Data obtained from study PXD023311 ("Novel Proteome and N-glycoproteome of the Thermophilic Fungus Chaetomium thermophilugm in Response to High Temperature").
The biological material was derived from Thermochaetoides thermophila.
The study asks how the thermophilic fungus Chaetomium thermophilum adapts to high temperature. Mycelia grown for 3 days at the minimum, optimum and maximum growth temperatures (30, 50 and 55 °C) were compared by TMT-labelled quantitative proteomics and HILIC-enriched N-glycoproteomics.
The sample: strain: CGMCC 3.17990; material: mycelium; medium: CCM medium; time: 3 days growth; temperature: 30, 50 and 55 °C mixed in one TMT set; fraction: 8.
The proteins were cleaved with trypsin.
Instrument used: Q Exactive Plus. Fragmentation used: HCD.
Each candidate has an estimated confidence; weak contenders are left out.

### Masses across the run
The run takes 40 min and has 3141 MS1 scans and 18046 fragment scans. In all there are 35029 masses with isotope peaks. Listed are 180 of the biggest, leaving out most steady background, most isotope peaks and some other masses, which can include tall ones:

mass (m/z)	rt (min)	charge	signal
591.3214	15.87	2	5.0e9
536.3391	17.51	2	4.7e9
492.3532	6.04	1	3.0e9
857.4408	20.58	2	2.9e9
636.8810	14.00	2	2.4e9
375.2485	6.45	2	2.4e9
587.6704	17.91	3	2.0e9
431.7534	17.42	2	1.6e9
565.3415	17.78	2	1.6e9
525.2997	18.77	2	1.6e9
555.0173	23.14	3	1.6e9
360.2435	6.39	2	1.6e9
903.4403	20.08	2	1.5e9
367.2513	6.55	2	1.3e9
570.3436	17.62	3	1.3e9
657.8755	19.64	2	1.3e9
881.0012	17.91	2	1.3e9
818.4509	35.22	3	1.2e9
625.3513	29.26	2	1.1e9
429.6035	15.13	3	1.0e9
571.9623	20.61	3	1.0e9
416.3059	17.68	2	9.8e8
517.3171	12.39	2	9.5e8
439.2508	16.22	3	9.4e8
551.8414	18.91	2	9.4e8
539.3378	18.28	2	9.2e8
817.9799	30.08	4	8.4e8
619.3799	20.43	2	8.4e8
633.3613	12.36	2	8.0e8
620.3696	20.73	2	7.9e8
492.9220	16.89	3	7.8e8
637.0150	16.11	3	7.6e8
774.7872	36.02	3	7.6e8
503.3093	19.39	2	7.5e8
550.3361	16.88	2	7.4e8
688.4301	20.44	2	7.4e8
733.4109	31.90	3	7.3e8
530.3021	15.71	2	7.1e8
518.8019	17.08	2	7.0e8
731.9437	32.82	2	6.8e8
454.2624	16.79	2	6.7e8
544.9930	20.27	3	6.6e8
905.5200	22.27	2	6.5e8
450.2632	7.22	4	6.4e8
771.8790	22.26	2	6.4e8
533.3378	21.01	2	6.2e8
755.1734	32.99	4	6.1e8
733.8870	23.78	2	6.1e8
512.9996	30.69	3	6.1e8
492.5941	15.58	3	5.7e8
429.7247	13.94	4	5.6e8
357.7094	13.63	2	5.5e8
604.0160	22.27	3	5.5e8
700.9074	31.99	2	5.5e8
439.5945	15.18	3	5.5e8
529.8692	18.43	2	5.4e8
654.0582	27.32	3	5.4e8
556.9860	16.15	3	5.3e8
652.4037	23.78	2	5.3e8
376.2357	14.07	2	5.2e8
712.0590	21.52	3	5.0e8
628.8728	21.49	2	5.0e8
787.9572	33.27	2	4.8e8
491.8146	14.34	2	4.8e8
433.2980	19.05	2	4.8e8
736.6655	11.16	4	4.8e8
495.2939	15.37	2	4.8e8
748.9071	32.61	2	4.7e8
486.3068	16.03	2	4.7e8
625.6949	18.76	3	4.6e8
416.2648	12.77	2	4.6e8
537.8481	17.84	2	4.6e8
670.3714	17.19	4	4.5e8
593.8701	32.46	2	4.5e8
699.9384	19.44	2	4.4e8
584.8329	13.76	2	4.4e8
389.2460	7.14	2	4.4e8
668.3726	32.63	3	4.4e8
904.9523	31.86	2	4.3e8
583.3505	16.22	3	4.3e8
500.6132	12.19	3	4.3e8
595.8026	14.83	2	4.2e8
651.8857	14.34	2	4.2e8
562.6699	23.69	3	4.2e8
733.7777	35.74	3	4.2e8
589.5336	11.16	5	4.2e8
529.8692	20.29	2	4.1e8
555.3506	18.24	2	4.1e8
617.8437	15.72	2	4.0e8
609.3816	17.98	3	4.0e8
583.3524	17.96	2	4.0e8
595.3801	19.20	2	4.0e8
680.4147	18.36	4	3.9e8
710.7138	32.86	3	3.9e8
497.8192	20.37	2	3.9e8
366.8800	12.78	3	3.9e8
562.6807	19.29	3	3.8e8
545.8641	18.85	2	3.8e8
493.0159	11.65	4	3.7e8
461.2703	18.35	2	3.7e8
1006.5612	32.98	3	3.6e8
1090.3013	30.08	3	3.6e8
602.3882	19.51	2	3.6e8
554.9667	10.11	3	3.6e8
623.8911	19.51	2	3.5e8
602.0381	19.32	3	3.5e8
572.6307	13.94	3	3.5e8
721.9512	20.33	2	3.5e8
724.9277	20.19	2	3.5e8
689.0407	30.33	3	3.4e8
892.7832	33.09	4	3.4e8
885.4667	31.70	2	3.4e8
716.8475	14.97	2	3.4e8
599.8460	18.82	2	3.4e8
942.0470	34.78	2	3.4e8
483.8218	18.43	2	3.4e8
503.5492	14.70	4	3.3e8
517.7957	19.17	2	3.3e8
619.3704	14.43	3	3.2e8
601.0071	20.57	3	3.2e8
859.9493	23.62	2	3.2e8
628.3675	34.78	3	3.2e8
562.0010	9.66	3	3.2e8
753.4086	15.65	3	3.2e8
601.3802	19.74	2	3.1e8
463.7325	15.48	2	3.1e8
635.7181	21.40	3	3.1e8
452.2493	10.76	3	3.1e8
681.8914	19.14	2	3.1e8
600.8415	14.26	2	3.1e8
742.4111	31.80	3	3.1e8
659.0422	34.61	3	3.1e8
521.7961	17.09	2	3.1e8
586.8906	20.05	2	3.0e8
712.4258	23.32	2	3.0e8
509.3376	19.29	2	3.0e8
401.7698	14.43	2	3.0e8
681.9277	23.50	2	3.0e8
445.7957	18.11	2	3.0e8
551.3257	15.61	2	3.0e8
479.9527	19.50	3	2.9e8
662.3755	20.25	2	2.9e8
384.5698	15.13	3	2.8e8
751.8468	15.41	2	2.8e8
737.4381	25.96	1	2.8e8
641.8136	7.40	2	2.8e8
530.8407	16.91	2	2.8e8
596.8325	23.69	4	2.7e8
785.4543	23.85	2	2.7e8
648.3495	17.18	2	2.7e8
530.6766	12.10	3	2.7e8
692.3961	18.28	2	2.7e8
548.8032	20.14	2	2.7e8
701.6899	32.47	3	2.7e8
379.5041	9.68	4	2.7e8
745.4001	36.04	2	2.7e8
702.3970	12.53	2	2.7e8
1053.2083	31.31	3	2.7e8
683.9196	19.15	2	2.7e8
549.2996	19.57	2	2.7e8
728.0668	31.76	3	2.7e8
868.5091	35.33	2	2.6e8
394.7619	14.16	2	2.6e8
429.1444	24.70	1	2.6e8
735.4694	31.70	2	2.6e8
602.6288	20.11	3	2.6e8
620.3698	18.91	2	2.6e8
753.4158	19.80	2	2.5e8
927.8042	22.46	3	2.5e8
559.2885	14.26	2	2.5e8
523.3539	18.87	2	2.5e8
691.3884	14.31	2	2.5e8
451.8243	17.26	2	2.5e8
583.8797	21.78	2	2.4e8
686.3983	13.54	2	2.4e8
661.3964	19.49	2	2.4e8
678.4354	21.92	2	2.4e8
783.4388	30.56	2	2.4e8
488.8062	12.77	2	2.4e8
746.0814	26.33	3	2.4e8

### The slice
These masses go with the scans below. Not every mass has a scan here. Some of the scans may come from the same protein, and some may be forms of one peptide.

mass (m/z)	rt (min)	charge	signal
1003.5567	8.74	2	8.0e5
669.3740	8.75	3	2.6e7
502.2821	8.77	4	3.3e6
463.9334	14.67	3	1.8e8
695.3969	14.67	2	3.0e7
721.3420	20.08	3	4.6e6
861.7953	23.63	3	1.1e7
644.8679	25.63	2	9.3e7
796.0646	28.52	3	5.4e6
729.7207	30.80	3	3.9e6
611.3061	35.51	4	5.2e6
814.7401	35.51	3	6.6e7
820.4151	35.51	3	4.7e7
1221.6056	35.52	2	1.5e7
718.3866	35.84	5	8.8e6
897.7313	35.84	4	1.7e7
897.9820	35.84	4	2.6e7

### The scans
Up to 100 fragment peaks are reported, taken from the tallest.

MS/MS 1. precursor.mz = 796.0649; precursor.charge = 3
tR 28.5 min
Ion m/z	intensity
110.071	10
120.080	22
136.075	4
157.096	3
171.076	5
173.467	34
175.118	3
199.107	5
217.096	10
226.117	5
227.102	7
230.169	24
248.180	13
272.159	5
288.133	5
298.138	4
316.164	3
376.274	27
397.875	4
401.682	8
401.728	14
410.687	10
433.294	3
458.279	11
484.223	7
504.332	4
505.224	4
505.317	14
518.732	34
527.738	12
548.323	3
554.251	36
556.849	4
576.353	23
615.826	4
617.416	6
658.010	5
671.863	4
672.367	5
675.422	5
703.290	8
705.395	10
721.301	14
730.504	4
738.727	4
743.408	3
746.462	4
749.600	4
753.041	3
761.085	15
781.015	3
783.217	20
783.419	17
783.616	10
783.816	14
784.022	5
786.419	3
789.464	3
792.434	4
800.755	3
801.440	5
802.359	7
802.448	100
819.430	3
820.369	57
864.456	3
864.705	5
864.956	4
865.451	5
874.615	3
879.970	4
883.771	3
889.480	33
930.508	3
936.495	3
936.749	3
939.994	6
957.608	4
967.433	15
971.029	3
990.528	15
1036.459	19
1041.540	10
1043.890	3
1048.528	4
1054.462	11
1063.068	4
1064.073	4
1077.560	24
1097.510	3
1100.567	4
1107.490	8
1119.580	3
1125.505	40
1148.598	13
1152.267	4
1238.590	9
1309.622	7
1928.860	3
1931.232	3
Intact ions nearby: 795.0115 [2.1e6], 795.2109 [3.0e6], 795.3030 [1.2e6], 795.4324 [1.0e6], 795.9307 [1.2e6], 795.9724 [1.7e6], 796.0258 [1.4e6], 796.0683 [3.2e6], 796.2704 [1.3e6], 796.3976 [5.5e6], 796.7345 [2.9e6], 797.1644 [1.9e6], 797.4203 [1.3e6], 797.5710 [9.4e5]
Top candidate: [TMT6plex]-C[Carbamidomethyl]DESVFSALASTSPEAEK[TMT6plex], 0.99
From: Dipeptidyl peptidase 3 (CTHT_0009590, G0S0D1, Chaetomium thermophilum)
Fragment annotation: 120.080 -> imm. F; 199.107 -> internal PE-CO; 227.102 -> internal PE; 230.169 -> tag ion; 272.159 -> internal SAL; 298.138 -> internal PEA; 376.274 -> y1; 401.728 -> y5²⁺; 505.224 -> b2; 505.317 -> y2; 576.353 -> y3; 703.290 -> b4-H2O; 705.395 -> y4; 721.301 -> b4; 802.359 -> b5-H2O; 802.448 -> y5; 820.369 -> b5; 889.480 -> y6; 967.433 -> b6; 990.528 -> y7; 1036.459 -> b7-H2O; 1054.462 -> b7; 1077.560 -> y8; 1097.510 -> a8; 1107.490 -> b8-H2O; 1125.505 -> b8; 1148.598 -> y9; 1238.590 -> b9; 1309.622 -> b10

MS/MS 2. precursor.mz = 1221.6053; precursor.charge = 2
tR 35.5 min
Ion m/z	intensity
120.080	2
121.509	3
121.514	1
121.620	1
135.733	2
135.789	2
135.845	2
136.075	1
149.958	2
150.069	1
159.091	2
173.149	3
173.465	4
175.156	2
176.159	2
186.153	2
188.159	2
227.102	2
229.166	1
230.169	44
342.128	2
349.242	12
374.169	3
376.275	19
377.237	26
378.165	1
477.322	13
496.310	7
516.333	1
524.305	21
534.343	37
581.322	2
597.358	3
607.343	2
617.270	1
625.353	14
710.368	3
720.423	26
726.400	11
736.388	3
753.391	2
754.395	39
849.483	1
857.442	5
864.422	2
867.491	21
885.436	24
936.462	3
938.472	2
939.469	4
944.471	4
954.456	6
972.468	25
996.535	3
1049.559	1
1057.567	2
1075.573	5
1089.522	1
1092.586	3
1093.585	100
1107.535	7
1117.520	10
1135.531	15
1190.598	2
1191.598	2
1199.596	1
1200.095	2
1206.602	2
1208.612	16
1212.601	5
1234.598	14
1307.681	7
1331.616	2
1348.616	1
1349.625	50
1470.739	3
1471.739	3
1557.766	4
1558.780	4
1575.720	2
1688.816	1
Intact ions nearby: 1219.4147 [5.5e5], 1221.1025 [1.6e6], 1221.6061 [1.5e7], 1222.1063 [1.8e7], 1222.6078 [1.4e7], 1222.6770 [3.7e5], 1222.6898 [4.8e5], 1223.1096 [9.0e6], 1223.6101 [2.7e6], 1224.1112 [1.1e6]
Top candidate: [TMT6plex]-FFTEMSYVDPEFWGTK[TMT6plex], 0.99
From: Dipeptidyl peptidase 3 (CTHT_0009590, G0S0D1, Chaetomium thermophilum)
Fragment annotation: 120.080 -> imm. F; 136.075 -> imm. Y; 159.091 -> imm. W; 227.102 -> internal PE; 230.169 -> tag ion; 342.128 -> internal DPE; 349.242 -> a1; 374.169 -> internal PEF; 376.275 -> y1; 377.237 -> b1; 378.165 -> internal FTE; 477.322 -> y2; 496.310 -> a2; 516.333 -> y3-H2O; 524.305 -> b2; 534.343 -> y3; 597.358 -> a3; 607.343 -> b3-H2O; 617.270 -> internal PEFWG; 625.353 -> b3; 720.423 -> y4; 726.400 -> a4; 736.388 -> b4-H2O; 754.395 -> b4; 849.483 -> y5-H2O; 857.442 -> a5; 867.491 -> y5; 885.436 -> b5; 944.471 -> a6; 954.456 -> b6-H2O; 972.468 -> b6; 996.535 -> y6; 1075.573 -> y7-H2O; 1093.585 -> y7; 1107.535 -> a7; 1117.520 -> b7-H2O; 1135.531 -> b7; 1190.598 -> y8-H2O; 1191.598 -> y8-H2O+i; 1206.602 -> a8; 1208.612 -> y8; 1212.601 -> parent-H2O²⁺; 1234.598 -> b8; 1307.681 -> y9; 1331.616 -> b9-H2O; 1349.625 -> b9; 1470.739 -> y10; 1471.739 -> y10+i; 1557.766 -> y11; 1558.780 -> y11+i; 1575.720 -> b11; 1688.816 -> y12

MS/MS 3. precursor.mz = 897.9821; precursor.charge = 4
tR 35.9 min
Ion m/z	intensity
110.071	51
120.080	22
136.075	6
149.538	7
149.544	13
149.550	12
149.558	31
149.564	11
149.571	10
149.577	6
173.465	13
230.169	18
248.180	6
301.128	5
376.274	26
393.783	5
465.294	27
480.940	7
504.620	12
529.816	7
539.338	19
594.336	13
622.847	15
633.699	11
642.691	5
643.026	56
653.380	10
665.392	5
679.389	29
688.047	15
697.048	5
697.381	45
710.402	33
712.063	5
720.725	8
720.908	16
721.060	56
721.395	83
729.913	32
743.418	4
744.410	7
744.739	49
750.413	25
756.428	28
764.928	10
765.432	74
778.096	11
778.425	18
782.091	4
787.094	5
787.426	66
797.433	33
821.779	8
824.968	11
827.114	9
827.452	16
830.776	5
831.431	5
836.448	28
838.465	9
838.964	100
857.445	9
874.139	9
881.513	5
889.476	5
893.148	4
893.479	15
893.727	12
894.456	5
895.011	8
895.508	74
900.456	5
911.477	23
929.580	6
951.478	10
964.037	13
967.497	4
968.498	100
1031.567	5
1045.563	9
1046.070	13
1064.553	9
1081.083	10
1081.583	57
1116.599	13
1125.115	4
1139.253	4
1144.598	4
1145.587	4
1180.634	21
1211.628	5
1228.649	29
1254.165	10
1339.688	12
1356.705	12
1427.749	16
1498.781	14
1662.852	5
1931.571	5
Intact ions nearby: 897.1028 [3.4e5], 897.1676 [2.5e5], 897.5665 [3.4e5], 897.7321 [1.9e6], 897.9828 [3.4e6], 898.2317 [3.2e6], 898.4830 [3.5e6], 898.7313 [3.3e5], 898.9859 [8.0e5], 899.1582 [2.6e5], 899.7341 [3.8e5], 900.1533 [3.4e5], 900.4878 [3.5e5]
Top candidate: [TMT6plex]-K[TMT6plex]AGVDEEGLTAFLHYAAQFLGNSGNYK[TMT6plex] with an M+1 precursor, 0.99
From: Dipeptidyl peptidase 3 (CTHT_0009590, G0S0D1, Chaetomium thermophilum)
Fragment annotation: 110.071 -> imm. H; 120.080 -> imm. F; 136.075 -> imm. Y; 230.169 -> tag ion; 301.128 -> internal HY; 376.274 -> y1; 465.294 -> b5²⁺; 529.816 -> b6²⁺; 539.338 -> y2; 594.336 -> b7²⁺; 622.847 -> b8²⁺; 643.026 -> b14³⁺; 653.380 -> y3; 679.389 -> b9²⁺; 697.381 -> b15³⁺; 710.402 -> y4; 720.908 -> b10-H2O²⁺; 721.060 -> b16³⁺; 721.395 -> b10-NH3²⁺; 729.913 -> b10²⁺; 744.739 -> b17³⁺; 756.428 -> b11-H2O²⁺; 765.432 -> b11²⁺; 787.426 -> b18³⁺; 797.433 -> y5; 831.431 -> y13²⁺; 836.448 -> b19³⁺; 838.964 -> b12²⁺; 874.139 -> b20³⁺; 893.148 -> b21³⁺; 893.479 -> parent-NH3⁴⁺; 893.727 -> parent-NH3⁴⁺+i; 894.456 -> y6-NH3; 895.508 -> b13²⁺; 911.477 -> y6; 929.580 -> b5; 951.478 -> y7-NH3; 964.037 -> b14²⁺; 968.498 -> y7; 1045.563 -> b15²⁺; 1046.070 -> b15²⁺+i; 1064.553 -> y8-NH3; 1081.083 -> b16²⁺; 1081.583 -> y8; 1116.599 -> b17²⁺; 1180.634 -> b18²⁺; 1211.628 -> y9-NH3; 1228.649 -> y9; 1254.165 -> b19²⁺; 1339.688 -> y10-NH3; 1356.705 -> y10; 1427.749 -> y11; 1498.781 -> y12

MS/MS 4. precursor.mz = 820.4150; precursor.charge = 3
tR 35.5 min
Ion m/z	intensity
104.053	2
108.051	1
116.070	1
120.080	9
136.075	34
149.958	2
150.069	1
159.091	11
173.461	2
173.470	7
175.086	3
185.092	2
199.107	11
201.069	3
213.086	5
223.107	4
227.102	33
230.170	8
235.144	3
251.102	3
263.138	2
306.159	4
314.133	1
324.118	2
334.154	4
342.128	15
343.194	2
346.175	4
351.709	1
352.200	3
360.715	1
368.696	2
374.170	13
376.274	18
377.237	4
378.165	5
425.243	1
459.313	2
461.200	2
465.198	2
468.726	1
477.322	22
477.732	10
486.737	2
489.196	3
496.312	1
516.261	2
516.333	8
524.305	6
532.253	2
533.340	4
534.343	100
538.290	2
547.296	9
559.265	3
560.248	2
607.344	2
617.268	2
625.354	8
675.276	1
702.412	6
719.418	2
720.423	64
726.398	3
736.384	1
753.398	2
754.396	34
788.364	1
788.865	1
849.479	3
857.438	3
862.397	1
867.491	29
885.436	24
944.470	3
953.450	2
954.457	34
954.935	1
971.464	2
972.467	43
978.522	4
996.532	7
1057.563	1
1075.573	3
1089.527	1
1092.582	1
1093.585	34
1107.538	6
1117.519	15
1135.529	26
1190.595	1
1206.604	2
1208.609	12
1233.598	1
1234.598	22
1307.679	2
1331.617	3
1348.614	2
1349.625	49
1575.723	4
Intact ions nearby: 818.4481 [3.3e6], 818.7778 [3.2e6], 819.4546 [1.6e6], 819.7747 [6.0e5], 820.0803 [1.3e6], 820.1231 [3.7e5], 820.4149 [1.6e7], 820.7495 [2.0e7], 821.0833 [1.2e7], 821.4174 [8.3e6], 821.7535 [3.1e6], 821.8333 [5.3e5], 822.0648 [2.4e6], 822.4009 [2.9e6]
Top candidate: [TMT6plex]-FFTEMSYVDP[Oxidation]EFWGTK[TMT6plex] with an M+1 precursor, 0.90
From: Dipeptidyl peptidase 3 (CTHT_0009590, G0S0D1, Chaetomium thermophilum)
Fragment annotation: 104.053 -> imm. M; 120.080 -> imm. F; 136.075 -> imm. Y; 159.091 -> imm. W; 223.107 -> internal SY-CO; 230.170 -> tag ion; 235.144 -> internal YV-CO; 251.102 -> internal SY; 263.138 -> internal YV; 306.159 -> internal FW-CO; 334.154 -> internal FW; 351.709 -> y4-H2O²⁺; 352.200 -> y4-NH3²⁺; 360.715 -> y4²⁺; 376.274 -> y1; 377.237 -> b1; 378.165 -> internal FTE; 425.243 -> y5-H2O²⁺; 459.313 -> y2-H2O; 465.198 -> internal SYVD; 477.322 -> y2; 496.312 -> a2; 516.333 -> y3-H2O; 524.305 -> b2; 534.343 -> y3; 607.344 -> b3-H2O; 625.354 -> b3; 702.412 -> y4-H2O; 720.423 -> y4; 726.398 -> a4; 736.384 -> b4-H2O; 754.396 -> b4; 849.479 -> y5-H2O; 857.438 -> a5; 867.491 -> y5; 885.436 -> b5; 944.470 -> a6; 954.457 -> b6-H2O; 972.467 -> b6; 978.522 -> y6-H2O; 996.532 -> y6; 1107.538 -> a7; 1117.519 -> b7-H2O; 1135.529 -> b7; 1206.604 -> y8-H2O; 1234.598 -> b8; 1331.617 -> b9-H2O; 1349.625 -> b9

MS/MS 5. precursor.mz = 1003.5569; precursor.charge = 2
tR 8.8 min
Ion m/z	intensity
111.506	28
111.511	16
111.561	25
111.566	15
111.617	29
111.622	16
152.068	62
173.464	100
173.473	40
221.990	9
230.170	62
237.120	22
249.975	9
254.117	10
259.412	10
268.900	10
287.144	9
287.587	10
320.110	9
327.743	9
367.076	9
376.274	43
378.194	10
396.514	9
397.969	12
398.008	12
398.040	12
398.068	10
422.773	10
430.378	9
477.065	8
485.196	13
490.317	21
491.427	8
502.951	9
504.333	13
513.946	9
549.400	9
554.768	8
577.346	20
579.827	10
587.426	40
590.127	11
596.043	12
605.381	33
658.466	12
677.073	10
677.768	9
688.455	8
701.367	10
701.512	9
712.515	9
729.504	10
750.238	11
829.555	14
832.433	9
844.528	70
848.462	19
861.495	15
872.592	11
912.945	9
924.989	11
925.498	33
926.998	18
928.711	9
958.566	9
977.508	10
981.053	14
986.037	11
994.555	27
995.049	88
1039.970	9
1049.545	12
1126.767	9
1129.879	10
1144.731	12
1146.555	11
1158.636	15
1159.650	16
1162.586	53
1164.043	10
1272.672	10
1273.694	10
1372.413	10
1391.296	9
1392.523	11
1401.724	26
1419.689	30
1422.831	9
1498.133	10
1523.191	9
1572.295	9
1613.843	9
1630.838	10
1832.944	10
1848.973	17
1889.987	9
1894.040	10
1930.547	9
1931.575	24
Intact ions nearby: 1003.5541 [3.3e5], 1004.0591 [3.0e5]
Top candidate: [TMT6plex]-K[TMT6plex]AADNAENETQK[TMT6plex], 0.99
From: Dipeptidyl peptidase 3 (CTHT_0009590, G0S0D1, Chaetomium thermophilum)
Fragment annotation: 230.170 -> tag ion; 376.274 -> y1; 504.333 -> y2; 579.827 -> b7²⁺; 587.426 -> b1; 605.381 -> y3; 658.466 -> b2; 701.367 -> b9²⁺; 701.512 -> a3; 729.504 -> b3; 844.528 -> b4; 848.462 -> y5; 958.566 -> b5; 977.508 -> y6; 994.555 -> parent-H2O²⁺; 995.049 -> parent-NH3²⁺; 1158.636 -> b7; 1162.586 -> y8; 1272.672 -> b8; 1401.724 -> b9; 1419.689 -> y11; 1630.838 -> b11

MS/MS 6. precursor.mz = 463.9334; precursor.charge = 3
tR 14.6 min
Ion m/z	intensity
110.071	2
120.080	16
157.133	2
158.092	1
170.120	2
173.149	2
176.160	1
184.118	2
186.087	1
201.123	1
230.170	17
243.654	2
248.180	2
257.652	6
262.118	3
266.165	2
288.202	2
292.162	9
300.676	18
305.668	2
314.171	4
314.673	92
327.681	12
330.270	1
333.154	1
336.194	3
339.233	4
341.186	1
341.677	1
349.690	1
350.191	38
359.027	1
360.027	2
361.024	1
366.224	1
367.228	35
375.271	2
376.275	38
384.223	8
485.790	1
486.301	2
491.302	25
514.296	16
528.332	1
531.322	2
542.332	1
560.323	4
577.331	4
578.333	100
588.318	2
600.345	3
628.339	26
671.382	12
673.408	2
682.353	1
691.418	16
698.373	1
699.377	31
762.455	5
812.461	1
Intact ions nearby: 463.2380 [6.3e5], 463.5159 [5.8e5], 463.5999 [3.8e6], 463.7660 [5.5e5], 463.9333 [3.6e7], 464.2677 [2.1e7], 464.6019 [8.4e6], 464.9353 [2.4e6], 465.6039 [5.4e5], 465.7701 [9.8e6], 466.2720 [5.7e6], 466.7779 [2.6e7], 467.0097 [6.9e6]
Top candidate: [TMT6plex]-HFNALSDK[TMT6plex], 0.99
From: Dipeptidyl peptidase 3 (CTHT_0009590, G0S0D1, Chaetomium thermophilum)
Fragment annotation: 110.071 -> imm. H; 120.080 -> imm. F; 158.092 -> internal NA-CO; 184.118 -> b1²⁺; 186.087 -> internal NA; 201.123 -> internal LS; 230.170 -> tag ion; 257.652 -> b2²⁺; 262.118 -> internal FN; 305.668 -> b3-H2O²⁺; 314.673 -> b3²⁺; 333.154 -> internal FNA; 339.233 -> a1; 341.186 -> b4-H2O²⁺; 341.677 -> b4-NH3²⁺; 350.191 -> b4²⁺; 367.228 -> b1; 376.275 -> y1; 486.301 -> a2; 491.302 -> y2; 514.296 -> b2; 560.323 -> y3-H2O; 578.333 -> y3; 600.345 -> a3; 628.339 -> b3; 671.382 -> a4; 673.408 -> y4-H2O; 682.353 -> b4-NH3; 691.418 -> y4; 699.377 -> b4; 762.455 -> y5; 812.461 -> b5

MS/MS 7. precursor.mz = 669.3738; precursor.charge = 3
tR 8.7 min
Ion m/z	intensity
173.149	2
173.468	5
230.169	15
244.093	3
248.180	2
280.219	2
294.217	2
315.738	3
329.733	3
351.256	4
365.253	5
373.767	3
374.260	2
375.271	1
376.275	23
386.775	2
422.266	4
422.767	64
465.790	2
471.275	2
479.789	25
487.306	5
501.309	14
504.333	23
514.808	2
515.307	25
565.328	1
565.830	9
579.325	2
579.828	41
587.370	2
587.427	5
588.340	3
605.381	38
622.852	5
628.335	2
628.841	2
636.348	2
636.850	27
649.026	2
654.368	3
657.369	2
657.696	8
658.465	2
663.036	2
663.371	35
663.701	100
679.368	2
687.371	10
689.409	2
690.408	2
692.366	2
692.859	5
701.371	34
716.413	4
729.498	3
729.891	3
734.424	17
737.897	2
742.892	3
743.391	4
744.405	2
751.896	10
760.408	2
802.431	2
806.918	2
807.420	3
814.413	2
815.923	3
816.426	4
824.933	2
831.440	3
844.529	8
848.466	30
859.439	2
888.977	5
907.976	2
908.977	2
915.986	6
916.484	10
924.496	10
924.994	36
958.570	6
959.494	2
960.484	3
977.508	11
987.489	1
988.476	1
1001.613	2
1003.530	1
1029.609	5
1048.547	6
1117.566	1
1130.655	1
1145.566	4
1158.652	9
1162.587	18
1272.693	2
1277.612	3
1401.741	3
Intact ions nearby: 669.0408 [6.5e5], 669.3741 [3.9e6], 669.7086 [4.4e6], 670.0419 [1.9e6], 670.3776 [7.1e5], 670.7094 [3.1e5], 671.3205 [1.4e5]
The same neutral mass as scan 5, in a different charge state and at about the same time. Shared peaks include scan 5's b9, b9²⁺, y1, y2, y3, y5, y6 and y8.
Top candidate: [TMT6plex]-K[TMT6plex]AADNAENETQK[TMT6plex], 0.99
From: Dipeptidyl peptidase 3 (CTHT_0009590, G0S0D1, Chaetomium thermophilum)
Fragment annotation: 230.169 -> tag ion; 244.093 -> internal EN; 294.217 -> b1²⁺; 329.733 -> b2²⁺; 365.253 -> b3²⁺; 376.275 -> y1; 422.767 -> b4²⁺; 471.275 -> b5-NH3²⁺; 479.789 -> b5²⁺; 487.306 -> y2-NH3; 504.333 -> y2; 515.307 -> b6²⁺; 579.828 -> b7²⁺; 587.370 -> y3-H2O; 587.427 -> b1; 605.381 -> y3; 628.335 -> b8-NH3²⁺; 628.841 -> b8-NH3²⁺+i; 636.850 -> b8²⁺; 658.465 -> b2; 663.371 -> parent-H2O³⁺; 663.701 -> parent-NH3³⁺; 692.366 -> b9-H2O²⁺; 692.859 -> b9-NH3²⁺; 701.371 -> b9²⁺; 716.413 -> y4-H2O; 729.498 -> b3; 734.424 -> y4; 742.892 -> b10-H2O²⁺; 743.391 -> b10-H2O²⁺+i; 751.896 -> b10²⁺; 806.918 -> b11-H2O²⁺; 807.420 -> b11-H2O²⁺+i; 815.923 -> b11²⁺; 816.426 -> b11²⁺+i; 831.440 -> y5-NH3; 844.529 -> b4; 848.466 -> y5; 958.570 -> b5; 959.494 -> y6-H2O; 960.484 -> y6-NH3; 977.508 -> y6; 1001.613 -> a6; 1029.609 -> b6; 1048.547 -> y7; 1130.655 -> a7; 1145.566 -> y8-NH3; 1158.652 -> b7; 1162.587 -> y8; 1272.693 -> b8; 1277.612 -> y9; 1401.741 -> b9

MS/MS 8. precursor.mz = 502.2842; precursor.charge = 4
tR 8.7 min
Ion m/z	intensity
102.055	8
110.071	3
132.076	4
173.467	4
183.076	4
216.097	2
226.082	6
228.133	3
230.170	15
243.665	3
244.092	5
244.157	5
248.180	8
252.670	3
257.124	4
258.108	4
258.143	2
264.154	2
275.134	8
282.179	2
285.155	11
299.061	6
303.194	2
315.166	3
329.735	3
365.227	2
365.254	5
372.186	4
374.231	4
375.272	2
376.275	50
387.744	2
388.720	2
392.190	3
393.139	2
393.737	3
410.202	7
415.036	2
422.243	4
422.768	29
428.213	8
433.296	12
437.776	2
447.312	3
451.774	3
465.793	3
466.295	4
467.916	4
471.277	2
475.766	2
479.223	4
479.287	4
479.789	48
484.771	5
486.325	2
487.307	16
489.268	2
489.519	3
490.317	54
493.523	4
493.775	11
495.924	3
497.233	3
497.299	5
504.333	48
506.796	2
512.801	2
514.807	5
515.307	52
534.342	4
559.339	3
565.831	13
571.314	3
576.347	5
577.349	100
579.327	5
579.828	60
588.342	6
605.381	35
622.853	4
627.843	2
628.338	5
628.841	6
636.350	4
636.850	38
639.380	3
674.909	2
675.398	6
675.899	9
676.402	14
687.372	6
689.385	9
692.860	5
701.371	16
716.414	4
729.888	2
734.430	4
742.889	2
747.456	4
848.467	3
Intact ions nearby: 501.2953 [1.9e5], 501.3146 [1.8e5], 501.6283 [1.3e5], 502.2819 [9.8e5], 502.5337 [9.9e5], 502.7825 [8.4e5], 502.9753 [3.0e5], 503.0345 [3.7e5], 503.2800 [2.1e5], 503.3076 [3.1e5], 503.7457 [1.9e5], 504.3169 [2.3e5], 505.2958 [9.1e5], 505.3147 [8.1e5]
Same neutral mass as scan 7, at another charge and at about the same time. The peaks in common include that scan's b7²⁺, b8²⁺, b9²⁺, y1, y2, y3, y4 and y5.
Top candidate: [TMT6plex]-K[TMT6plex]AADNAENETQK[TMT6plex], 0.99
From: Dipeptidyl peptidase 3 (CTHT_0009590, G0S0D1, Chaetomium thermophilum)
Fragment annotation: 102.055 -> imm. E; 216.097 -> internal EN-CO; 226.082 -> internal EN-H2O; 230.170 -> tag ion; 244.092 -> internal EN; 244.157 -> y2-NH3²⁺; 252.670 -> y2²⁺; 258.108 -> internal AAD; 303.194 -> y3²⁺; 329.735 -> b2²⁺; 365.254 -> b3²⁺; 376.275 -> y1; 422.768 -> b4²⁺; 471.277 -> b5-NH3²⁺; 479.789 -> b5²⁺; 486.325 -> y2-H2O; 487.307 -> y2-NH3; 504.333 -> y2; 506.796 -> b6-NH3²⁺; 515.307 -> b6²⁺; 571.314 -> b7-NH3²⁺; 579.828 -> b7²⁺; 605.381 -> y3; 627.843 -> b8-H2O²⁺; 628.338 -> b8-NH3²⁺; 628.841 -> b8-NH3²⁺+i; 636.850 -> b8²⁺; 692.860 -> b9-NH3²⁺; 701.371 -> b9²⁺; 716.414 -> y4-H2O; 734.430 -> y4; 742.889 -> b10-H2O²⁺; 848.467 -> y5

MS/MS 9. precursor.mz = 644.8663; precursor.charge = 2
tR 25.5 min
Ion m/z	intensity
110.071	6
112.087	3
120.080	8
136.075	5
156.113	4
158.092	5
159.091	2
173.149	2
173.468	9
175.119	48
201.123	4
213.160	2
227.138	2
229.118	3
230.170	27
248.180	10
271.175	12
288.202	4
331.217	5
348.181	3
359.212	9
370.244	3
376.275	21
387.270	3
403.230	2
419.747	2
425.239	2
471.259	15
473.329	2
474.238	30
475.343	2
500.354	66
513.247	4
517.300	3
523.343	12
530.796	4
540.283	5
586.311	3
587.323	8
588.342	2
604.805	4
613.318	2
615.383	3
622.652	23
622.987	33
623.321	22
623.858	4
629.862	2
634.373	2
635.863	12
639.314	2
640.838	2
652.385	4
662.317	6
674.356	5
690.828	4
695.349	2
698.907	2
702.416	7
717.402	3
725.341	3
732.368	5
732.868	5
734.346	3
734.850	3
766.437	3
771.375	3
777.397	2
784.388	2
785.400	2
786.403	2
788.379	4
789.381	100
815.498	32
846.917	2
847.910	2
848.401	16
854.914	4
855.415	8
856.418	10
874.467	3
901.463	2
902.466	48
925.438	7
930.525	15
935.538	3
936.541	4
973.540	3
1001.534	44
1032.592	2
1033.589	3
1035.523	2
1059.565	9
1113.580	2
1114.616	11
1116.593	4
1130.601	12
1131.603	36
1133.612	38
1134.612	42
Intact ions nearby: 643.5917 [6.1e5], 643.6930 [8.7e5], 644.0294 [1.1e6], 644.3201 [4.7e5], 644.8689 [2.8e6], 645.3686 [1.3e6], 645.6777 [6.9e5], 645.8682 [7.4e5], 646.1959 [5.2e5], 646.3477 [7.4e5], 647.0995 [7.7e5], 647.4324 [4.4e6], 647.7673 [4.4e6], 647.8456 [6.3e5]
Top candidate: [TMT6plex]-EDLSDLVIR, 0.99
From: Dipeptidyl peptidase 3 (CTHT_0009590, G0S0D1, Chaetomium thermophilum)
Fragment annotation: 112.087 -> imm. R-NH3; 158.092 -> y1-NH3; 175.119 -> y1; 201.123 -> internal LS; 213.160 -> internal LV; 229.118 -> internal DL; 230.170 -> tag ion; 271.175 -> y2-NH3; 288.202 -> y2; 331.217 -> a1; 359.212 -> b1; 370.244 -> y3-NH3; 387.270 -> y3; 474.238 -> b2; 500.354 -> y4; 587.323 -> b3; 615.383 -> y5; 635.863 -> parent-H2O²⁺; 674.356 -> b4; 702.416 -> y6; 771.375 -> b5-H2O; 789.381 -> b5; 815.498 -> y7; 874.467 -> a6; 902.466 -> b6; 930.525 -> y8; 973.540 -> a7; 1001.534 -> b7; 1114.616 -> b8

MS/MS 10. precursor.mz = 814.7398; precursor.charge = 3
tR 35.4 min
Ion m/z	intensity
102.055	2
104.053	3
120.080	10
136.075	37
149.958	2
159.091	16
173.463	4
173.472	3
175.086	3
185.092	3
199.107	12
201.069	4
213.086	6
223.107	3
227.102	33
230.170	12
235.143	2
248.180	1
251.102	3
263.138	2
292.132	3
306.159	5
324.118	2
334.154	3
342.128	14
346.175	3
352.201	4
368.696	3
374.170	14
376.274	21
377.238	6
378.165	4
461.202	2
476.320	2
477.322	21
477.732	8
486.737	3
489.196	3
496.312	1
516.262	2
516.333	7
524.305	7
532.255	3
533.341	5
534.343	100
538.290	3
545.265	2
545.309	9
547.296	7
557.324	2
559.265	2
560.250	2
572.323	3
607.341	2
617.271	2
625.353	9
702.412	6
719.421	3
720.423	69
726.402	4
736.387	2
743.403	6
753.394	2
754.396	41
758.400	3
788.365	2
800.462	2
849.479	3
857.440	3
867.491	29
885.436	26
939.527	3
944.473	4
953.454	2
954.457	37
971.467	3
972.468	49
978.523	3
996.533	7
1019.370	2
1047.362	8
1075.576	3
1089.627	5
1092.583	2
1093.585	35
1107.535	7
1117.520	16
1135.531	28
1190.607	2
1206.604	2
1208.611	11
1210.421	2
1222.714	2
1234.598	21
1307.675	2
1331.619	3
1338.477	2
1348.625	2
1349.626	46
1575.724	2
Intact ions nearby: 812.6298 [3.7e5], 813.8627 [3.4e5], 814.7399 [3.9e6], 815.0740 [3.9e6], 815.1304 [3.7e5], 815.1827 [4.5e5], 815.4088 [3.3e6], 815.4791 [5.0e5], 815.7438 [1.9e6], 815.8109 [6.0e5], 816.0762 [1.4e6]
Same neutral mass as scan 2, at another charge and at about the same time. The peaks in common include scan 2's y2, y3, y4, y5, y6, y7, y8 and y9.
Top candidate: [TMT6plex]-FFTEMSYVDPEFWGTK[TMT6plex], 0.99
From: Dipeptidyl peptidase 3 (CTHT_0009590, G0S0D1, Chaetomium thermophilum)
Fragment annotation: 102.055 -> imm. E; 104.053 -> imm. M; 120.080 -> imm. F; 136.075 -> imm. Y; 159.091 -> imm. W; 185.092 -> internal DP-CO; 199.107 -> internal PE-CO; 213.086 -> internal DP; 223.107 -> internal SY-CO; 227.102 -> internal PE; 230.170 -> tag ion; 235.143 -> internal YV-CO; 251.102 -> internal SY; 263.138 -> internal YV; 306.159 -> internal FW-CO; 324.118 -> internal DPE-H2O; 334.154 -> internal FW; 342.128 -> internal DPE; 352.201 -> y4-NH3²⁺; 374.170 -> internal PEF; 376.274 -> y1; 377.238 -> b1; 378.165 -> internal FTE; 477.322 -> y2; 489.196 -> internal DPEF; 496.312 -> a2; 516.333 -> y3-H2O; 524.305 -> b2; 534.343 -> y3; 538.290 -> y7-H2O²⁺; 547.296 -> y7²⁺; 560.250 -> internal PEFW; 607.341 -> b3-H2O; 617.271 -> internal PEFWG; 625.353 -> b3; 702.412 -> y4-H2O; 720.423 -> y4; 726.402 -> a4; 736.387 -> b4-H2O; 754.396 -> b4; 849.479 -> y5-H2O; 857.440 -> a5; 867.491 -> y5; 885.436 -> b5; 944.473 -> a6; 954.457 -> b6-H2O; 972.468 -> b6; 978.523 -> y6-H2O; 996.533 -> y6; 1075.576 -> y7-H2O; 1093.585 -> y7; 1107.535 -> a7; 1117.520 -> b7-H2O; 1135.531 -> b7; 1190.607 -> y8-H2O; 1206.604 -> a8; 1208.611 -> y8; 1234.598 -> b8; 1307.675 -> y9; 1331.619 -> b9-H2O; 1349.626 -> b9; 1575.724 -> b11

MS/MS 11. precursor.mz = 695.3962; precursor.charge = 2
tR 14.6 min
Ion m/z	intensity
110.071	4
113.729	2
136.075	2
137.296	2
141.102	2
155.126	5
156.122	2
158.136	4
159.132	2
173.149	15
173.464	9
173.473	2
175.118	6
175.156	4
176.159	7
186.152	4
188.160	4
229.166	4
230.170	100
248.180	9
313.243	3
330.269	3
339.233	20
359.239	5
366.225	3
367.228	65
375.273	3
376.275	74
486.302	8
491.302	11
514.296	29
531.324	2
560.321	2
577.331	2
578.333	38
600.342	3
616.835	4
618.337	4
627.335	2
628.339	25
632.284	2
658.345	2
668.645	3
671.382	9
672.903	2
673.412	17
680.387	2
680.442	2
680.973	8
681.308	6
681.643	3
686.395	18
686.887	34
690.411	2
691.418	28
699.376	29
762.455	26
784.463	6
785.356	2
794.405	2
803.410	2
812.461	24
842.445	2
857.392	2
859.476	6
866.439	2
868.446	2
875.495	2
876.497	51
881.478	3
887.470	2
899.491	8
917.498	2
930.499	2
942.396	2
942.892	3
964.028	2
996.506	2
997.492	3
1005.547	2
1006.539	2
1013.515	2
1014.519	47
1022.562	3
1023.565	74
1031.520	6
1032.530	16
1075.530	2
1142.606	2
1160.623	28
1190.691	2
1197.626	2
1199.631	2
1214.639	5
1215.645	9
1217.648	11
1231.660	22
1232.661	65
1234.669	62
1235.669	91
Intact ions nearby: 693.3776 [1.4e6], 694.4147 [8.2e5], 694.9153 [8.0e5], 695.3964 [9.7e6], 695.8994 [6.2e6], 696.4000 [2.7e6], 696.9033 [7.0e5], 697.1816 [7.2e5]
The same neutral mass as scan 6, at another charge and at about the same time. Shared peaks include that scan's b3, b4, b5, y1, y2, y3, y4 and y5.
Top candidate: [TMT6plex]-HFNALSDK[TMT6plex], 0.99
From: Dipeptidyl peptidase 3 (CTHT_0009590, G0S0D1, Chaetomium thermophilum)
Fragment annotation: 110.071 -> imm. H; 230.170 -> tag ion; 339.233 -> a1; 367.228 -> b1; 376.275 -> y1; 486.302 -> a2; 491.302 -> y2; 514.296 -> b2; 560.321 -> y3-H2O; 578.333 -> y3; 600.342 -> a3; 628.339 -> b3; 671.382 -> a4; 673.412 -> y4-H2O; 686.395 -> parent-H2O²⁺; 686.887 -> parent-NH3²⁺; 691.418 -> y4; 699.376 -> b4; 762.455 -> y5; 784.463 -> a5; 812.461 -> b5; 859.476 -> y6-NH3; 876.497 -> y6; 881.478 -> b6-H2O; 899.491 -> b6; 996.506 -> b7-H2O; 997.492 -> b7-NH3; 1005.547 -> y7-H2O; 1006.539 -> y7-NH3; 1014.519 -> b7; 1023.565 -> y7

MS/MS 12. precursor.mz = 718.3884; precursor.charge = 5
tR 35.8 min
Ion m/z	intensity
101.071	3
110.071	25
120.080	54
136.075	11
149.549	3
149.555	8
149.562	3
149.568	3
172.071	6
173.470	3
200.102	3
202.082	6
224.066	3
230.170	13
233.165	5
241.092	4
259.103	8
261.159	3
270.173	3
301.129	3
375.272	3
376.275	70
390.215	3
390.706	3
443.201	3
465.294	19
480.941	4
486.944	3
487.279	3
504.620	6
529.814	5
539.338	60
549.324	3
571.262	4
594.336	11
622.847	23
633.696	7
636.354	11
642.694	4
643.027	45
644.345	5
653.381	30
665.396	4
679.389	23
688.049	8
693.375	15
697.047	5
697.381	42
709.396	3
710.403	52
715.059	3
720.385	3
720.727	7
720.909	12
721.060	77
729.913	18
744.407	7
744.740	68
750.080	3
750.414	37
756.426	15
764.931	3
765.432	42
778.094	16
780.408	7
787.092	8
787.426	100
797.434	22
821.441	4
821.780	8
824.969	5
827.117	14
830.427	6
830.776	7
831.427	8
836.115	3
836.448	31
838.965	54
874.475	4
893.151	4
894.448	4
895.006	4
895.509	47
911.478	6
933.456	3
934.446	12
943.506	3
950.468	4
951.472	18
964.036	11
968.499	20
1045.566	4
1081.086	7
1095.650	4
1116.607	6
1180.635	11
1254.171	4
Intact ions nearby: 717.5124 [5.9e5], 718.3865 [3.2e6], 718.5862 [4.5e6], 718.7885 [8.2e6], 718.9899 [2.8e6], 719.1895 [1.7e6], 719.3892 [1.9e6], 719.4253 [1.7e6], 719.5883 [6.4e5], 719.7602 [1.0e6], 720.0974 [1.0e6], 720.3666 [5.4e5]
Top candidate: [TMT6plex]-K[TMT6plex]AGVDEEGLTAFLHYAAQFLGNSGNYK[TMT6plex], 0.99
From: Dipeptidyl peptidase 3 (CTHT_0009590, G0S0D1, Chaetomium thermophilum)
Fragment annotation: 101.071 -> imm. Q; 110.071 -> imm. H; 120.080 -> imm. F; 136.075 -> imm. Y; 172.071 -> internal GN; 200.102 -> internal AQ; 202.082 -> internal NS; 230.170 -> tag ion; 233.165 -> internal FL-CO; 241.092 -> internal GNS-H2O; 259.103 -> internal GNS; 261.159 -> internal FL; 270.173 -> y2²⁺; 301.129 -> internal HY; 376.275 -> y1; 390.215 -> y5-H2O²⁺; 390.706 -> y5-NH3²⁺; 443.201 -> internal HYAA; 465.294 -> b5²⁺; 529.814 -> b6²⁺; 539.338 -> y2; 594.336 -> b7²⁺; 622.847 -> b8²⁺; 636.354 -> y3-NH3; 643.027 -> b14³⁺; 653.381 -> y3; 679.389 -> b9²⁺; 693.375 -> y4-NH3; 697.381 -> b15³⁺; 710.403 -> y4; 720.909 -> b10-H2O²⁺; 721.060 -> b16³⁺; 729.913 -> b10²⁺; 744.740 -> b17³⁺; 756.426 -> b11-H2O²⁺; 765.432 -> b11²⁺; 780.408 -> y5-NH3; 787.426 -> b18³⁺; 797.434 -> y5; 831.427 -> y13²⁺; 836.448 -> b19³⁺; 838.965 -> b12²⁺; 893.151 -> b21³⁺; 894.448 -> y6-NH3; 895.509 -> b13²⁺; 911.478 -> y6; 951.472 -> y7-NH3; 964.036 -> b14²⁺; 968.499 -> y7; 1045.566 -> b15²⁺; 1081.086 -> b16²⁺; 1116.607 -> b17²⁺; 1180.635 -> b18²⁺; 1254.171 -> b19²⁺

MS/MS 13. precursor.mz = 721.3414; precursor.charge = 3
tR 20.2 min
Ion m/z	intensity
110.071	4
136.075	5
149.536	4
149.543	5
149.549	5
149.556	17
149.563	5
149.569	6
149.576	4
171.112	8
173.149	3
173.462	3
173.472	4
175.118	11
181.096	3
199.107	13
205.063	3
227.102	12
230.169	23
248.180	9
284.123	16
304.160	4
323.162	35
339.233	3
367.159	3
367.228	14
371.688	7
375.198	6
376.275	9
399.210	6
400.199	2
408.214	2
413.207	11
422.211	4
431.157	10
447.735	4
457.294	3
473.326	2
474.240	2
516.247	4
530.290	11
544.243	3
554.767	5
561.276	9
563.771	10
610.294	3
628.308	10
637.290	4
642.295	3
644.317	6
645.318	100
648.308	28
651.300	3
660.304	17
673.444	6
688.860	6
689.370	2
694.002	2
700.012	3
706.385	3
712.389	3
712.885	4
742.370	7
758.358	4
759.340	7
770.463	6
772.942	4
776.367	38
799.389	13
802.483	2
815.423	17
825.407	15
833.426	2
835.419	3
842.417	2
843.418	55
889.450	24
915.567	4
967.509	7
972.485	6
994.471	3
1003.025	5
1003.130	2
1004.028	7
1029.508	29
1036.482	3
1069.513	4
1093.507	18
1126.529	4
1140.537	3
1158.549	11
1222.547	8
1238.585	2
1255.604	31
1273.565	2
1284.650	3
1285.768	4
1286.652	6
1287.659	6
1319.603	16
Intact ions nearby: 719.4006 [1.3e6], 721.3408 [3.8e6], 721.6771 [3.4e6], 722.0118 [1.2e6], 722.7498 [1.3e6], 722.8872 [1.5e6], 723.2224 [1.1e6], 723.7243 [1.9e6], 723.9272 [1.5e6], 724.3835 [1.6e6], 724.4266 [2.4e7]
Top candidate: [TMT6plex]-HYDPTPEGM[Oxidation]IQSWAER, 0.99
From: Dipeptidyl peptidase 3 (CTHT_0009590, G0S0D1, Chaetomium thermophilum)
Fragment annotation: 110.071 -> imm. H; 136.075 -> imm. Y; 171.112 -> internal PT-CO; 175.118 -> y1; 181.096 -> internal PT-H2O; 199.107 -> internal PT; 205.063 -> internal GM[Oxidation]; 227.102 -> internal PE; 230.169 -> tag ion; 284.123 -> internal PEG; 304.160 -> y2; 323.162 -> b3²⁺; 339.233 -> a1; 367.228 -> b1; 371.688 -> b4²⁺; 375.198 -> y3; 413.207 -> b5-H2O²⁺; 422.211 -> b5²⁺; 431.157 -> internal PEGM[Oxidation]; 530.290 -> b2; 544.243 -> internal PEGM[Oxidation]I; 554.767 -> b8-H2O²⁺; 561.276 -> y4; 563.771 -> b8²⁺; 628.308 -> y11-CH4SO²⁺; 637.290 -> b9²⁺; 645.318 -> b3; 648.308 -> y5; 651.300 -> y11-H2O²⁺; 660.304 -> y11²⁺; 700.012 -> parent-CH4SO³⁺; 742.370 -> b4; 758.358 -> y6-H2O; 759.340 -> y6-NH3; 776.367 -> y6; 815.423 -> a5; 825.407 -> b5-H2O; 843.418 -> b5; 889.450 -> y7; 972.485 -> y8-CH4SO; 1029.508 -> y9-CH4SO; 1036.482 -> y8; 1069.513 -> b7; 1093.507 -> y9; 1126.529 -> b8; 1158.549 -> y10-CH4SO; 1222.547 -> y10; 1255.604 -> y11-CH4SO; 1273.565 -> b9; 1319.603 -> y11
Looks chimeric with: [TMT6plex]-AQVLEPSLK[TMT6plex]/2 at m/z 721.95, with 376.275 -> y1; 673.444 -> y4; 770.463 -> b5; 802.483 -> y5; 915.567 -> y6

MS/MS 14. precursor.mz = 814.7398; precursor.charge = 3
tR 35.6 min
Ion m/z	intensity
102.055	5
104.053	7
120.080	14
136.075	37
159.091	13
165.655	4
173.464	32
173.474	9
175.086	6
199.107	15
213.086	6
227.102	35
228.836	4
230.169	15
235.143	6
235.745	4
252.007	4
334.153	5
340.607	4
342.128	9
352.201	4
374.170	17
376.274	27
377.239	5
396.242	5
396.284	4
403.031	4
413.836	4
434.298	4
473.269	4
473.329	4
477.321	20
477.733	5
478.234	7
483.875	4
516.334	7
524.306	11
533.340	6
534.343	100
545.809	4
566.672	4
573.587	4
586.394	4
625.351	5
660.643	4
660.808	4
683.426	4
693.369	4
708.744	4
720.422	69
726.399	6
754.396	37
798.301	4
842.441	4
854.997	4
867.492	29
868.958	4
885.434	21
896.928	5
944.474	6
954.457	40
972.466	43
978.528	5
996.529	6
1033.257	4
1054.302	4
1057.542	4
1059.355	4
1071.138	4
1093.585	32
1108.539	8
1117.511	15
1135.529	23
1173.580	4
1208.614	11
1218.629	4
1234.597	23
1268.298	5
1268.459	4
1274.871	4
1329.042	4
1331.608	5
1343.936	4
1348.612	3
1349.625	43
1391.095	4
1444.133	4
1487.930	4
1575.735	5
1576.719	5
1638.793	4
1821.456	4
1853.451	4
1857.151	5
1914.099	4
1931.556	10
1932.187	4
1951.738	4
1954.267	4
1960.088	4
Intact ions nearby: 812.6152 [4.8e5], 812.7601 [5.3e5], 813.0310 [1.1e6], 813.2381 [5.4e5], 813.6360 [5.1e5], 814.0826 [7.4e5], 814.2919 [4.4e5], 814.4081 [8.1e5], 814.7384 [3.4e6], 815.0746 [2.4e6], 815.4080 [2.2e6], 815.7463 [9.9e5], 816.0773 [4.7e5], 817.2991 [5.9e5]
Same precursor as scan 10 and at about the same time. Shared peaks include that scan's y1, y2, y3, y4, y5, y6, y7 and y8.
Top candidate: [TMT6plex]-FFTEMSYVDPEFWGTK[TMT6plex], 0.99
From: Dipeptidyl peptidase 3 (CTHT_0009590, G0S0D1, Chaetomium thermophilum)
Fragment annotation: 102.055 -> imm. E; 104.053 -> imm. M; 120.080 -> imm. F; 136.075 -> imm. Y; 159.091 -> imm. W; 199.107 -> internal PE-CO; 213.086 -> internal DP; 227.102 -> internal PE; 230.169 -> tag ion; 334.153 -> internal FW; 342.128 -> internal DPE; 352.201 -> y4-NH3²⁺; 374.170 -> internal PEF; 376.274 -> y1; 377.239 -> b1; 477.321 -> y2; 516.334 -> y3-H2O; 524.306 -> b2; 534.343 -> y3; 625.351 -> b3; 720.422 -> y4; 726.399 -> a4; 754.396 -> b4; 867.492 -> y5; 885.434 -> b5; 944.474 -> a6; 954.457 -> b6-H2O; 972.466 -> b6; 978.528 -> y6-H2O; 996.529 -> y6; 1093.585 -> y7; 1117.511 -> b7-H2O; 1135.529 -> b7; 1208.614 -> y8; 1234.597 -> b8; 1331.608 -> b9-H2O; 1349.625 -> b9

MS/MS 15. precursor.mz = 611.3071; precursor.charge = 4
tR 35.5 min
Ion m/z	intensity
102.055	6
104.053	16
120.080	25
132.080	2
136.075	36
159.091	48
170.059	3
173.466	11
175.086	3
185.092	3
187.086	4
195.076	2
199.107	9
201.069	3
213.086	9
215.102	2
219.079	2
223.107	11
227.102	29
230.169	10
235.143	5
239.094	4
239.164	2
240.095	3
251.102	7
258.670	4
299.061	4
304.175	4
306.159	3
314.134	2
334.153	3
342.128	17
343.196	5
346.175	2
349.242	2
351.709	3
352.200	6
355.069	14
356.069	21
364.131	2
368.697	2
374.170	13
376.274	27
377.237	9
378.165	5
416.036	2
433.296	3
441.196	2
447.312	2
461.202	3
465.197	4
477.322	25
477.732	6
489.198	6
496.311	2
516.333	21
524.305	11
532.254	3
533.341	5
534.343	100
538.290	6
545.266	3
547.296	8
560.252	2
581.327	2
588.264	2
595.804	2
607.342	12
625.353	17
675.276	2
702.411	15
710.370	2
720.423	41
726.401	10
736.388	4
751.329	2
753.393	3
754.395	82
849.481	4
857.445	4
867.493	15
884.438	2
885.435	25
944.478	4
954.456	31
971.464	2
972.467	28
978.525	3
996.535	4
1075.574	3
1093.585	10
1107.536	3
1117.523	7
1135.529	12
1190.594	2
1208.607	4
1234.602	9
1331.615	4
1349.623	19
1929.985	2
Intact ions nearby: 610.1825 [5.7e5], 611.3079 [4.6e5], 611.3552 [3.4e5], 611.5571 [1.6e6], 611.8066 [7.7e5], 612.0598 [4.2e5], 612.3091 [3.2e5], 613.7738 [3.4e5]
Same neutral mass as scan 10, in a different charge state and at about the same time. Shared peaks include that scan's y2, y3, y4, y5, y6, y7, y7²⁺ and y8.
Top candidate: [TMT6plex]-FFTEMSYVDPEFWGTK[TMT6plex], 0.99
From: Dipeptidyl peptidase 3 (CTHT_0009590, G0S0D1, Chaetomium thermophilum)
Fragment annotation: 102.055 -> imm. E; 104.053 -> imm. M; 120.080 -> imm. F; 136.075 -> imm. Y; 159.091 -> imm. W; 185.092 -> internal DP-CO; 199.107 -> internal PE-CO; 201.069 -> internal MS-H2O; 213.086 -> internal DP; 215.102 -> internal VD; 219.079 -> internal MS; 223.107 -> internal SY-CO; 227.102 -> internal PE; 230.169 -> tag ion; 239.164 -> y2²⁺; 251.102 -> internal SY; 258.670 -> y3-H2O²⁺; 306.159 -> internal FW-CO; 334.153 -> internal FW; 342.128 -> internal DPE; 349.242 -> a1; 351.709 -> y4-H2O²⁺; 352.200 -> y4-NH3²⁺; 374.170 -> internal PEF; 376.274 -> y1; 377.237 -> b1; 378.165 -> internal FTE; 441.196 -> internal VDPE; 465.197 -> internal SYVD; 477.322 -> y2; 489.198 -> internal DPEF; 496.311 -> a2; 516.333 -> y3-H2O; 524.305 -> b2; 534.343 -> y3; 538.290 -> y7-H2O²⁺; 547.296 -> y7²⁺; 560.252 -> internal PEFW; 595.804 -> y8-H2O²⁺; 607.342 -> b3-H2O; 625.353 -> b3; 702.411 -> y4-H2O; 720.423 -> y4; 726.401 -> a4; 736.388 -> b4-H2O; 754.395 -> b4; 849.481 -> y5-H2O; 857.445 -> a5; 867.493 -> y5; 885.435 -> b5; 944.478 -> a6; 954.456 -> b6-H2O; 972.467 -> b6; 978.525 -> y6-H2O; 996.535 -> y6; 1075.574 -> y7-H2O; 1093.585 -> y7; 1107.536 -> a7; 1117.523 -> b7-H2O; 1135.529 -> b7; 1190.594 -> y8-H2O; 1208.607 -> y8; 1234.602 -> b8; 1331.615 -> b9-H2O; 1349.623 -> b9

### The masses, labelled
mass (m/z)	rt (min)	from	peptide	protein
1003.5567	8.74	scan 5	[TMT6plex]-K[TMT6plex]AADNAENETQK[TMT6plex]	Dipeptidyl peptidase 3 (G0S0D1)
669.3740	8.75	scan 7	[TMT6plex]-K[TMT6plex]AADNAENETQK[TMT6plex]	Dipeptidyl peptidase 3 (G0S0D1)
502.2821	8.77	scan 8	[TMT6plex]-K[TMT6plex]AADNAENETQK[TMT6plex]	Dipeptidyl peptidase 3 (G0S0D1)
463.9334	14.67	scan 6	[TMT6plex]-HFNALSDK[TMT6plex]	Dipeptidyl peptidase 3 (G0S0D1)
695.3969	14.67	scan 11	[TMT6plex]-HFNALSDK[TMT6plex]	Dipeptidyl peptidase 3 (G0S0D1)
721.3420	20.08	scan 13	[TMT6plex]-HYDPTPEGM[Oxidation]IQSWAER	Dipeptidyl peptidase 3 (G0S0D1)
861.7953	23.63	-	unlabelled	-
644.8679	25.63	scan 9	[TMT6plex]-EDLSDLVIR	Dipeptidyl peptidase 3 (G0S0D1)
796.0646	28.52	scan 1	[TMT6plex]-C[Carbamidomethyl]DESVFSALASTSPEAEK[TMT6plex]	Dipeptidyl peptidase 3 (G0S0D1)
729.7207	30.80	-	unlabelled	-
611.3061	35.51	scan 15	[TMT6plex]-FFTEMSYVDPEFWGTK[TMT6plex]	Dipeptidyl peptidase 3 (G0S0D1)
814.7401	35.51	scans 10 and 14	[TMT6plex]-FFTEMSYVDPEFWGTK[TMT6plex]	Dipeptidyl peptidase 3 (G0S0D1)
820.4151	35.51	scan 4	[TMT6plex]-FFTEMSYVDP[Oxidation]EFWGTK[TMT6plex] with an M+1 precursor	Dipeptidyl peptidase 3 (G0S0D1)
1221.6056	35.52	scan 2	[TMT6plex]-FFTEMSYVDPEFWGTK[TMT6plex]	Dipeptidyl peptidase 3 (G0S0D1)
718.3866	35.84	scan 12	[TMT6plex]-K[TMT6plex]AGVDEEGLTAFLHYAAQFLGNSGNYK[TMT6plex]	Dipeptidyl peptidase 3 (G0S0D1)
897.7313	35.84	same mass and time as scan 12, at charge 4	[TMT6plex]-K[TMT6plex]AGVDEEGLTAFLHYAAQFLGNSGNYK[TMT6plex]	Dipeptidyl peptidase 3 (G0S0D1)
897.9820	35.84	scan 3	[TMT6plex]-K[TMT6plex]AGVDEEGLTAFLHYAAQFLGNSGNYK[TMT6plex] with an M+1 precursor	Dipeptidyl peptidase 3 (G0S0D1)

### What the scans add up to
- Scans 1, 2, 3, 4, 5, 6, 7, 8, 9, 10, 11, 12, 13, 14 and 15: 7 peptides of Dipeptidyl peptidase 3 (CTHT_0009590, G0S0D1, Chaetomium thermophilum). These scans cover residues 25-32, 83-109, 120-137, 263-274, 598-606, 642-657 and 690-705 of its 717 residues.